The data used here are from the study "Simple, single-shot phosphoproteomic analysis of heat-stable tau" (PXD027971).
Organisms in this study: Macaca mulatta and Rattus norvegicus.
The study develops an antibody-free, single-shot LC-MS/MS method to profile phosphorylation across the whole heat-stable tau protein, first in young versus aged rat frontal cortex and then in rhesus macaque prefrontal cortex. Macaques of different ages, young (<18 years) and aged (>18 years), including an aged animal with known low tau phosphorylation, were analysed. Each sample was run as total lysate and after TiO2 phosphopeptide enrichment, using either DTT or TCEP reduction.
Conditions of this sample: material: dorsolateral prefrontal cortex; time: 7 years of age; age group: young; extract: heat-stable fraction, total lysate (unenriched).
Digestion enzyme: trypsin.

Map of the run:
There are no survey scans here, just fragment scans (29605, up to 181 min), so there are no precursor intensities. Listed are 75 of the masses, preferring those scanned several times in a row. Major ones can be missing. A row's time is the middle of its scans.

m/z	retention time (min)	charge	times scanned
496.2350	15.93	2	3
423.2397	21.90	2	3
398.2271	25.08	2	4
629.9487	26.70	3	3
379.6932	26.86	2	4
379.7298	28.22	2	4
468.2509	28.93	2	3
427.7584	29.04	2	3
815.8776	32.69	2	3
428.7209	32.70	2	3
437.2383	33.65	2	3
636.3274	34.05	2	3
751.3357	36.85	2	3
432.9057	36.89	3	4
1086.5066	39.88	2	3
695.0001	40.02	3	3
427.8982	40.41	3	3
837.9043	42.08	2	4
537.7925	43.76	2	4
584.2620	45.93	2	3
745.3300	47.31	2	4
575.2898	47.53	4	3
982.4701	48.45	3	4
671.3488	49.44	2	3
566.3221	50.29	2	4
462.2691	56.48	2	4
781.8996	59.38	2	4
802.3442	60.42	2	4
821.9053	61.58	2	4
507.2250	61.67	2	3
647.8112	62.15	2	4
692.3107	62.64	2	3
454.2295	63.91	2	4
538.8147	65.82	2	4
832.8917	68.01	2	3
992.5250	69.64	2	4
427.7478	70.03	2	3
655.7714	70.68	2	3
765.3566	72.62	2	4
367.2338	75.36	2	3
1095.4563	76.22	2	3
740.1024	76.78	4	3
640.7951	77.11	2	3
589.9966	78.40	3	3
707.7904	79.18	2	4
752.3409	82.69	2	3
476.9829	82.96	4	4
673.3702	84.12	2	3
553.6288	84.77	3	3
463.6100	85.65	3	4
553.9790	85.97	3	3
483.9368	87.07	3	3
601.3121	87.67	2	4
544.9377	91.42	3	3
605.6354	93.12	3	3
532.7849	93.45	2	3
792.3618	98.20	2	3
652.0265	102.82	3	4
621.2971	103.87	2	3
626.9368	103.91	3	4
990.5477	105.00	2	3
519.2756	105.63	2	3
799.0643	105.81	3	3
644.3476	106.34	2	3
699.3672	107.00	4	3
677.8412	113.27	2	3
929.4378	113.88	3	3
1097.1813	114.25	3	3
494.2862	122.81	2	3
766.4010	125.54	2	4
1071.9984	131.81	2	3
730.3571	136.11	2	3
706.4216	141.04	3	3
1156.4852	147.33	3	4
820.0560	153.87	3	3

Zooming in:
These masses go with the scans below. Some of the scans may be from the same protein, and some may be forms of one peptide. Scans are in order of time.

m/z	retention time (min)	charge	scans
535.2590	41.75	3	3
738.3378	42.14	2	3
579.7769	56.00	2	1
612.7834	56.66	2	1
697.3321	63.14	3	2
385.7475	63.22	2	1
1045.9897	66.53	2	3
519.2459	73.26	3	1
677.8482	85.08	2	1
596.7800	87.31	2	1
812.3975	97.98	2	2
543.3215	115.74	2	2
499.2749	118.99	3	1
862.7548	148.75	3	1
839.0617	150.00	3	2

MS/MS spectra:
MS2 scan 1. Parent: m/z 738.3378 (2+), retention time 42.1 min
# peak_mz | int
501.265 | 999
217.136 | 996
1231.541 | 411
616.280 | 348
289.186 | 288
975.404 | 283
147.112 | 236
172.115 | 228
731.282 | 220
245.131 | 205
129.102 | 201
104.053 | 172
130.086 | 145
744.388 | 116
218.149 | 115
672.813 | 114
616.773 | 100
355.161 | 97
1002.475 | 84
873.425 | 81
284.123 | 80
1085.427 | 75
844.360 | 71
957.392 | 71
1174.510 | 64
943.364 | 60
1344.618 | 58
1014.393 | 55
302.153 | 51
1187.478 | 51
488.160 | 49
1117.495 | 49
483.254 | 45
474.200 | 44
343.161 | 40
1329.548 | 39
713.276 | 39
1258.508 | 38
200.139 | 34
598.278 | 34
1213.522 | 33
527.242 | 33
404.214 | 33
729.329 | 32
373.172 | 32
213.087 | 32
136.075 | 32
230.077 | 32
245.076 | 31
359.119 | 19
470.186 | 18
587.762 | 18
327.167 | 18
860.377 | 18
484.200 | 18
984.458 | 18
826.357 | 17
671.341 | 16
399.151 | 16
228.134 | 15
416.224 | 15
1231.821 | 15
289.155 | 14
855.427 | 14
Sequence: MLGGDEEKDPDAAK
Confidence in the match: 0.99
Fragment matches:
104.053 imm. M
129.102 y1-18
130.086 y1-17
147.112 y1
200.139 y2-18
213.087 int(DP)
217.136 a2
218.149 y2
228.134 int(LGG)
230.077 int(GGD)
245.076 int(DE)
245.131 b2
284.123 int(PDA)
289.186 y3
302.153 b3
343.161 int(LGGD)
355.161 int(PDAA)
359.119 int(GGDE)
373.172 int(EKD)
399.151 int(DPDA)
404.214 y4
474.200 b5
483.254 y5-18
501.265 y5
587.762 y11^2
598.278 y6-18
616.280 y12^2
672.813 y13^2
729.329 prec-18^2
744.388 y7
855.427 y8-18
860.377 b8
873.425 y8
957.392 b9-18
975.404 b9
984.458 y9-18
1002.475 y9
1117.495 y10
1174.510 y11
1187.478 b11
1213.522 y12-18
1231.541 y12
1258.508 b12
1329.548 b13
1344.618 y13

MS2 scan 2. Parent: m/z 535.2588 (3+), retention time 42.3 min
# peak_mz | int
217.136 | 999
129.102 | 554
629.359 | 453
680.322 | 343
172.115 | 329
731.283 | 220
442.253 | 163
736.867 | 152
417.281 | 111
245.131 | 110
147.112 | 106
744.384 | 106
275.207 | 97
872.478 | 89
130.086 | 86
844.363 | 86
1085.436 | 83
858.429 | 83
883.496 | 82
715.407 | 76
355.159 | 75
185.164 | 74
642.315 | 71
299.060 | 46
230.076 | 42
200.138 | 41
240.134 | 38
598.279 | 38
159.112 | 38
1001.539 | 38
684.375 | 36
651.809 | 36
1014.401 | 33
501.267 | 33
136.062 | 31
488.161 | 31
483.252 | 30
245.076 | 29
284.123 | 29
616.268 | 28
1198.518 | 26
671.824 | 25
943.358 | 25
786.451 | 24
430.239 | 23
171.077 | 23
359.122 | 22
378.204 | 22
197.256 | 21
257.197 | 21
Compared with scan 1, this peptide measures about 128.09 Da heavier. The peaks in common include scan 1's b2 and y1. Moved by the same mass, divided by the ion's charge: that scan's y3 to 417.281 (y4 here), y5 to 629.359 (y6 here), y7 to 872.478 (y8 here), y11^2 to 651.809 (y12^2 here), y12^2 to 680.322 (y13^2 here).
Sequence: MLGGDEEKDPDAAKK
Confidence in the match: 0.99
Fragment matches:
129.102 y1-18
130.086 y1-17
147.112 y1
200.138 int(AK)
217.136 a2
230.076 int(GGD)
245.076 int(DE)
245.131 b2
257.197 y2-18
275.207 y2
284.123 int(PDA)
355.159 int(PDAA)
417.281 y4
483.252 int(PDAAK)
501.267 y9^2
629.359 y6
651.809 y12^2
680.322 y13^2
736.867 y14^2
744.384 y7
872.478 y8

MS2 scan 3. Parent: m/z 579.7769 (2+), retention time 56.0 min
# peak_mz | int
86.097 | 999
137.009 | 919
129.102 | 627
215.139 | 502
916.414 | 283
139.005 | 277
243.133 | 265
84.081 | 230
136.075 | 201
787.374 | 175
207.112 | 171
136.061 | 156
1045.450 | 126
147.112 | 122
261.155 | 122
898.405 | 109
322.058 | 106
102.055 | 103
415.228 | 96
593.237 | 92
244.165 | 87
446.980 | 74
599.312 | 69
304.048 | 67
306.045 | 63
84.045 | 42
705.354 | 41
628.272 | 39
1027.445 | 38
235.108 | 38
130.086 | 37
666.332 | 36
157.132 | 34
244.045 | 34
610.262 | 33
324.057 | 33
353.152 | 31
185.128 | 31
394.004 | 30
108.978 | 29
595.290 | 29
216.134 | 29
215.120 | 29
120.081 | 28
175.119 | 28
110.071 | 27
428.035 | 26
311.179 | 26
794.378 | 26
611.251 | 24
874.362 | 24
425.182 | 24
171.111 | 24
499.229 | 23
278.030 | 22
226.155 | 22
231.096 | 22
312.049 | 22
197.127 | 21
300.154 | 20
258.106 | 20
Sequence: unidentified

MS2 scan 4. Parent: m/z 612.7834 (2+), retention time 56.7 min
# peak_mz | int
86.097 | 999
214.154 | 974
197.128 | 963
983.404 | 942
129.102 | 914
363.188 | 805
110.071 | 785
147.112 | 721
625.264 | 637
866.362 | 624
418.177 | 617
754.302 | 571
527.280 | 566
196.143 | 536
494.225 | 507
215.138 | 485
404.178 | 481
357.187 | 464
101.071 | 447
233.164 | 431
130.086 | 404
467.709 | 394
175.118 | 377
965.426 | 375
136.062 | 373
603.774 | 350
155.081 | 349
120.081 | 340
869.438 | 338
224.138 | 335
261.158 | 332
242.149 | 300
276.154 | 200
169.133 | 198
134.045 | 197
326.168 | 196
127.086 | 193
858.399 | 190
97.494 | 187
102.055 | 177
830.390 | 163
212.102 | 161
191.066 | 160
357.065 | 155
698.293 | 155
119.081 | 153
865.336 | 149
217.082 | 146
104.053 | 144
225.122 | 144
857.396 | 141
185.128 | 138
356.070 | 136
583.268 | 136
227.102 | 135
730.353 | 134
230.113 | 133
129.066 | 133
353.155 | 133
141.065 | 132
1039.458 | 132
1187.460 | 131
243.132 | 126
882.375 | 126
Sequence: QLTQEMMSEK
Confidence in the match: 0.99
Fragment matches:
86.097 imm. L/I
101.071 a1
102.055 imm. E
104.053 imm. M
129.102 y1-18
130.086 y1-17
147.112 y1
197.128 int(LT-18)
212.102 int(TQ-18)
214.154 a2
215.138 int(LT)
217.082 int(SE)
224.138 b2-18
225.122 b2-17
230.113 int(TQ)
242.149 b2
276.154 y2
326.168 b3-17
363.188 y3
494.225 y4
583.268 b5-17
603.774 prec-18^2
625.264 y5
754.302 y6
865.336 y7-17
983.404 y8

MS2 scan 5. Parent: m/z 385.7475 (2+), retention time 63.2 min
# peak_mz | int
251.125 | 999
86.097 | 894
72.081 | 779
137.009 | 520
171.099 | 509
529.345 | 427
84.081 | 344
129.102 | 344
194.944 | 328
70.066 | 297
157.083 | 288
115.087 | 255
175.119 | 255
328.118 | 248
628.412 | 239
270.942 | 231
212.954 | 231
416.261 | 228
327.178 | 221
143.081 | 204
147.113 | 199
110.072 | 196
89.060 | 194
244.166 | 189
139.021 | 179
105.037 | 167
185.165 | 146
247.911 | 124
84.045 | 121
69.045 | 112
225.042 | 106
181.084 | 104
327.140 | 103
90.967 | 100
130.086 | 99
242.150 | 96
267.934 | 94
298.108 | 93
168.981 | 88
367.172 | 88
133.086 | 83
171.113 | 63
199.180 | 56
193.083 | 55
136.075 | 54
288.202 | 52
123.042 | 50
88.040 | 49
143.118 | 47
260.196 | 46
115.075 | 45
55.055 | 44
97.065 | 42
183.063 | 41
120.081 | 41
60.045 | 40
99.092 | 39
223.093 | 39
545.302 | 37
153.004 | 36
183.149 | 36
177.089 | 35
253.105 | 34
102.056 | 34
Sequence: AAVLQLR
Confidence in the match: 0.65
Fragment matches:
72.081 imm. V
84.045 imm. Q-17
86.097 imm. L/I
115.087 a2
143.081 b2
175.119 y1
242.150 b3
288.202 y2
416.261 y3
529.345 y4
628.412 y5

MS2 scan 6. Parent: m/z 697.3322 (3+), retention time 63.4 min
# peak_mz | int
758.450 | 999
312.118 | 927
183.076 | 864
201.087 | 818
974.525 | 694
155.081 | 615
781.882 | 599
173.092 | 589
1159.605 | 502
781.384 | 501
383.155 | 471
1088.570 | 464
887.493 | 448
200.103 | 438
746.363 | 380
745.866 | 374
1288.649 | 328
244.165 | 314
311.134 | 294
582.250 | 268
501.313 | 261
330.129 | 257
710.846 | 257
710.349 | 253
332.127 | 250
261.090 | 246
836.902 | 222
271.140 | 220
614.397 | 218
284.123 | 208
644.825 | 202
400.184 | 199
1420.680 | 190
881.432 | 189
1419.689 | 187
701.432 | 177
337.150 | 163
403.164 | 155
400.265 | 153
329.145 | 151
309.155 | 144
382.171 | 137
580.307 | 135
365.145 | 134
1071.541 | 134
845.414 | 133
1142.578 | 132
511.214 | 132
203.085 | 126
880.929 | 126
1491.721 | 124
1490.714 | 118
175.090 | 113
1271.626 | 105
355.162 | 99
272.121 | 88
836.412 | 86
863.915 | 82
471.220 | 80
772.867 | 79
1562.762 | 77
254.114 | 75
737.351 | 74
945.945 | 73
Sequence: EAEAQAAMEANSEGSLTRPK
Confidence in the match: 0.99
Fragment matches:
173.092 a2
175.090 int(AM-28)
183.076 b2-18
200.103 int(AQ)
201.087 b2
203.085 int(AM)
244.165 y2
254.114 int(AEA-18)
261.090 int(ME)
271.140 int(AQA)
272.121 int(AEA)
311.134 int(EAQ-18)
312.118 b3-18
329.145 int(EAQ)
330.129 b3
332.127 int(AME)
383.155 b4-18
400.184 int(AEAQ)
400.265 y3
403.164 int(AAME)
501.313 y4
511.214 b5-18
580.307 y11^2
582.250 b6-18
614.397 y5
644.825 y12^2
701.432 y6
710.349 y13^2
710.846 y13^2+i
737.351 y14-17^2
745.866 y14^2
746.363 y14^2+i
758.450 y7
772.867 y15-17^2
781.384 y15^2
781.882 y15^2+i
836.412 y16-18^2
836.902 y16-17^2
845.414 y16^2
880.929 y17^2
881.432 y17^2+i
887.493 y8
974.525 y9
1071.541 y10-17
1088.570 y10
1142.578 y11-17
1159.605 y11
1271.626 y12-17
1288.649 y12
1419.689 y13
1420.680 y13+i
1490.714 y14
1491.721 y14+i

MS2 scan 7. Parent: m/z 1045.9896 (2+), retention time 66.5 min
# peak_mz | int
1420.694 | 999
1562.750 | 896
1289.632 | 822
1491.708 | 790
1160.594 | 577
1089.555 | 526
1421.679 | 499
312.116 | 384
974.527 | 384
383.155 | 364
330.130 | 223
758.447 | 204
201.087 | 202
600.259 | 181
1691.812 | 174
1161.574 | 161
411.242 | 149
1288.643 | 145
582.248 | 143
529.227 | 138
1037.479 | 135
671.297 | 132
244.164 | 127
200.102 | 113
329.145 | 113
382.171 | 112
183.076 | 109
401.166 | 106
Against scan 6, this peptide measures about 0.99 Da heavier. Recurring here: scan 6's b2, b3, y2, y7 and y9. Shifted by that mass: scan 6's y10 to 1089.555, y11 to 1160.594, y12 to 1289.632, y14 to 1491.708.
Sequence: EAEAQAAMEAN(deam)SEGSLTRPK
Confidence in the match: 0.99
Fragment matches:
183.076 b2-18
200.102 int(AQ)
201.087 b2
244.164 y2
312.116 b3-18
329.145 int(EAQ)
330.130 b3
383.155 b4-18
401.166 b4
529.227 b5
582.248 b6-18
600.259 b6
671.297 b7
758.447 y7
974.527 y9
1037.479 prec-17^2
1089.555 y10
1160.594 y11
1289.632 y12
1491.708 y14
1562.750 y15

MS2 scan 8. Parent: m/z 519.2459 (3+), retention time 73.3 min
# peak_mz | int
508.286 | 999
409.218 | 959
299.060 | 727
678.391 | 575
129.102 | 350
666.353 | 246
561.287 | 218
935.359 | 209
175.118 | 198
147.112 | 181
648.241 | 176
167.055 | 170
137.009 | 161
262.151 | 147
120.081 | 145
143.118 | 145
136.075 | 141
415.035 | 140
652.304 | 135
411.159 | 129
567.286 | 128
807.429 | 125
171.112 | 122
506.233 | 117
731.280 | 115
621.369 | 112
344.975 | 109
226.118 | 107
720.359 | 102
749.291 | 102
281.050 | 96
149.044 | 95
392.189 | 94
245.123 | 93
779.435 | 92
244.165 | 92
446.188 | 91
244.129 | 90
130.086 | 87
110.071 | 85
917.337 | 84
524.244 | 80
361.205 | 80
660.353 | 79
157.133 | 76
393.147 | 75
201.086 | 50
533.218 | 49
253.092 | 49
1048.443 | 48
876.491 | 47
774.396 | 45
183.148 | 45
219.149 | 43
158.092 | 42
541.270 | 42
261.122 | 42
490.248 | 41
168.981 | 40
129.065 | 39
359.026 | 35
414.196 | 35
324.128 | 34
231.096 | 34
Sequence: DKSDSDTEGLVFSR
Confidence in the match: 0.98
Fragment matches:
120.081 imm. F
143.118 int(GL-28)
158.092 y1-17
171.112 int(GL)
175.118 y1
226.118 b2-18
231.096 int(TE)
244.129 b2
245.123 y2-17
262.151 y2
392.189 y3-17
409.218 y3
446.188 b4
508.286 y4
533.218 b5
621.369 y5
648.241 b6
678.391 y6
731.280 b7-18
749.291 b7
807.429 y7
917.337 b9-18
935.359 b9
1048.443 b10

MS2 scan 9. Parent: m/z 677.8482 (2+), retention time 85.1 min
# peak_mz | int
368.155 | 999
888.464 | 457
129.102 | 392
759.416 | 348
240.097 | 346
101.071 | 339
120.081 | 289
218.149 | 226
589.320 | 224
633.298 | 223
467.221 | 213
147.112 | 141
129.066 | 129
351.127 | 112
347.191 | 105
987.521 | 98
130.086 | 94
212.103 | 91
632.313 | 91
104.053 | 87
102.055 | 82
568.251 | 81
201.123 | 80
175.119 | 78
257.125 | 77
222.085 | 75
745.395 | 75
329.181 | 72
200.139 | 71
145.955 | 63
Sequence: (pyro)-QQQVEAVELEAK
Confidence in the match: 0.99
Fragment matches:
101.071 imm. Q
102.055 imm. E
129.102 y1-18
130.086 y1-17
147.112 y1
200.139 y2-18
201.123 y2-17
212.103 a2
218.149 y2
222.085 b2-18
240.097 b2
257.125 int(QQ)
329.181 y3-18
347.191 y3
351.127 b3-17
368.155 b3
467.221 b4
589.320 y5
759.416 y7
888.464 y8
987.521 y9

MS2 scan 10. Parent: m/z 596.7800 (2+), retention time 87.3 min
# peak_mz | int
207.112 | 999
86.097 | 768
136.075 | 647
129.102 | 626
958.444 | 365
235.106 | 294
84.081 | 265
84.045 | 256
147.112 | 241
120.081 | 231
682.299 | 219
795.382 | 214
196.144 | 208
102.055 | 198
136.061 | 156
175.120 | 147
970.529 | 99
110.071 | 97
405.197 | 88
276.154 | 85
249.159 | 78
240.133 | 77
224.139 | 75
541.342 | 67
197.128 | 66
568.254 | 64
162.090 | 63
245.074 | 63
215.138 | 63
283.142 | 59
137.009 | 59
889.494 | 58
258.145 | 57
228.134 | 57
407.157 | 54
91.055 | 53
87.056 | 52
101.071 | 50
Sequence: SFYLNYEEK
Confidence in the match: 0.99
Fragment matches:
84.045 imm. E-18
84.081 imm. K-17
86.097 imm. L/I
87.056 imm. N
102.055 imm. E
120.081 imm. F
129.102 y1-18
136.075 imm. Y
147.112 y1
207.112 a2
228.134 int(LN)
235.106 b2
258.145 y2-18
276.154 y2
405.197 y3
568.254 y4
682.299 y5
795.382 y6
958.444 y7

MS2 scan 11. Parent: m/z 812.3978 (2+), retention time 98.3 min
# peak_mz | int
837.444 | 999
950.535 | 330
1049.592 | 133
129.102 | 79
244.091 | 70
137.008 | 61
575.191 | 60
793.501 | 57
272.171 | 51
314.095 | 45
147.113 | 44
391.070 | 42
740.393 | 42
Sequence: DSEDQVLPPPLEER
Confidence in the match: 0.90
Fragment matches:
244.091 int(DQ)
314.095 b3-18
575.191 b5
740.393 y6
837.444 y7
950.535 y8
1049.592 y9

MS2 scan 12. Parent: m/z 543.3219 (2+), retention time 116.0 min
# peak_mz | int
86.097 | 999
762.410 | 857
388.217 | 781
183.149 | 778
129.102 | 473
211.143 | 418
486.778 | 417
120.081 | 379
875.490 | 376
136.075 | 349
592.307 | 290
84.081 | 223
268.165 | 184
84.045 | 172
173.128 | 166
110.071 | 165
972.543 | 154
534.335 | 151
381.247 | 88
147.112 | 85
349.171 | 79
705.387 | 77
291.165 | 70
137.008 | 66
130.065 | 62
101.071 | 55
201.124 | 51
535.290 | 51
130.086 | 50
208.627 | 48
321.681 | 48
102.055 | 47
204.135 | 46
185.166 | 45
Sequence: IPLGLGFPSGK
Confidence in the match: 0.99
Fragment matches:
84.081 imm. K-17
86.097 imm. L/I
120.081 imm. F
129.102 y1-18
130.086 y1-17
147.112 y1
183.149 a2
204.135 y2
211.143 b2
268.165 int(PLG)
291.165 y3
381.247 b4
388.217 y4
486.778 y10^2
535.290 y5
592.307 y6
705.387 y7
762.410 y8
875.490 y9
972.543 y10

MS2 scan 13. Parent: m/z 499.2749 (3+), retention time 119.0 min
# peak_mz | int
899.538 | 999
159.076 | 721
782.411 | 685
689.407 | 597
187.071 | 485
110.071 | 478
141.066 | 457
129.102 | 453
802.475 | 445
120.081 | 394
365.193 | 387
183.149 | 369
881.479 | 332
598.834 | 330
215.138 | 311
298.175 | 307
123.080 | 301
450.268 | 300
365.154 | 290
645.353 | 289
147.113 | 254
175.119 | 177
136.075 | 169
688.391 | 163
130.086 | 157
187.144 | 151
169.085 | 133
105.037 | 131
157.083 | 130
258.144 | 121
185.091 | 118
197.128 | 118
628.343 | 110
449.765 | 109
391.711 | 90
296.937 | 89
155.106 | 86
Sequence: GELTTLVHQLQEK
Confidence in the match: 0.99
Fragment matches:
110.071 imm. H
129.102 y1-18
130.086 y1-17
147.113 y1
159.076 a2
187.071 b2
258.144 y2-18
365.193 int(VHQ)
391.711 y6^2
598.834 y10^2
645.353 y5
782.411 y6
881.479 y7

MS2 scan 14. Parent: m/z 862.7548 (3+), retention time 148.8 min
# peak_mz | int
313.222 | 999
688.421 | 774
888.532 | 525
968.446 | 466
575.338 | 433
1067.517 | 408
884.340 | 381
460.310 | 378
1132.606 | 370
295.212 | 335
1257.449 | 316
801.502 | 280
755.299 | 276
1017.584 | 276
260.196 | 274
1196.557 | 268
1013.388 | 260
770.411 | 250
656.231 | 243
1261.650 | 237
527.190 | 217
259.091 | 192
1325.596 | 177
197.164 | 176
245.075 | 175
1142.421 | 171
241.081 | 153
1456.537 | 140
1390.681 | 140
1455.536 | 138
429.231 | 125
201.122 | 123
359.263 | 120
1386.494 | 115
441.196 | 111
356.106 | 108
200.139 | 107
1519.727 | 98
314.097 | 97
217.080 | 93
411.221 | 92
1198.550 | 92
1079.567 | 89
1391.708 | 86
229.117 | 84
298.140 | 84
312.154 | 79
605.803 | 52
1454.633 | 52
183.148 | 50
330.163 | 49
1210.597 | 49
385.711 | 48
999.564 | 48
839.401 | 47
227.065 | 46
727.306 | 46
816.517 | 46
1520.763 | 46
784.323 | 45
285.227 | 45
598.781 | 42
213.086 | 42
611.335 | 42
Sequence: KAIPPGCGDEVEEEDESILDTVIK
Confidence in the match: 0.99
Fragment matches:
200.139 b2
201.122 int(SI)
217.080 int(ES)
227.065 int(DE-18)
229.117 int(EV)
241.081 int(EE-18)
245.075 int(DE)
259.091 int(EE)
260.196 y2
285.227 a3
295.212 b3-18
312.154 int(ESI-18)
313.222 b3
330.163 int(ESI)
359.263 y3
429.231 int(SILD)
460.310 y4
527.190 int(PPGCGD)
575.338 y5
598.781 b12^2
688.421 y6
801.502 y7
839.401 b9
888.532 y8
968.446 b10
999.564 y9-18
1017.584 y9
1067.517 b11
1132.606 y10
1196.557 b12
1261.650 y11
1325.596 b13
1390.681 y12
1454.633 b14
1519.727 y13

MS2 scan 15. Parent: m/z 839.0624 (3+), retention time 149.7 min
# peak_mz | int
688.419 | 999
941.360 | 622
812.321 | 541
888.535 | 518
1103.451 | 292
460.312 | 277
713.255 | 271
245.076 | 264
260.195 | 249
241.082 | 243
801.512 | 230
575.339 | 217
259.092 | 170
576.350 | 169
Relative to scan 14, the neutral mass is about 71.08 Da lighter. The peaks in common include scan 14's y2, y4, y5, y6, y7 and y8.
Sequence: AIPPGC(cam)GDEVEEEDESILDTVIK
Confidence in the match: 0.90
Fragment matches:
241.082 int(EE-18)
245.076 int(DE)
259.092 int(EE)
260.195 y2
460.312 y4
575.339 y5
688.419 y6
801.512 y7
888.535 y8

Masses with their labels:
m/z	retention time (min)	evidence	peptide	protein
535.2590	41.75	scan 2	MLGGDEEKDPDAAKK	CPLX1
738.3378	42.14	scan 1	MLGGDEEKDPDAAK	CPLX1
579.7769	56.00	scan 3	unknown	-
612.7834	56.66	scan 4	QLTQEMMSEK	KTN1
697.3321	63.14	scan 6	EAEAQAAMEANSEGSLTRPK	CPLX1
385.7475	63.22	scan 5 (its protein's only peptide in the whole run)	AAVLQLR (uncertain)	NPTX2, if the peptide is right (rests on one peptide)
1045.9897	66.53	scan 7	EAEAQAAMEAN(deam)SEGSLTRPK	CPLX1
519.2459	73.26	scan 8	DKSDSDTEGLVFSR	EPB41L1
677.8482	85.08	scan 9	(pyro)-QQQVEAVELEAK	KTN1
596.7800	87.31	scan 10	SFYLNYEEK	EPB41L1
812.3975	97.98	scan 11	DSEDQVLPPPLEER	EPB41L1
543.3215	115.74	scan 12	IPLGLGFPSGK	EPB41L1
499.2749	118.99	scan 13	GELTTLVHQLQEK	KTN1
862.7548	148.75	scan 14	KAIPPGCGDEVEEEDESILDTVIK	CPLX1
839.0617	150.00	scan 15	AIPPGC(cam)GDEVEEEDESILDTVIK	CPLX1

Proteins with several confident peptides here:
- Scans 1, 2, 6, 7, 14 and 15: 5 peptides of Complexin-1 (CPLX1, H9FP10). These scans cover residues 19-33 and 79-122 of its 134 residues.
- Scans 4, 9 and 13: 3 peptides of Kinectin 1 (KTN1, A0A1D5R536). These scans cover residues 325-337, 357-366 and 1062-1073 of its 1357 residues.
- Scans 8, 10, 11 and 12: 4 peptides of Erythrocyte membrane protein band 4.1 like 1 (EPB41L1, F6UAX5). These scans cover residues 798-820, 1089-1099 and 1361-1374 of its 1595 residues.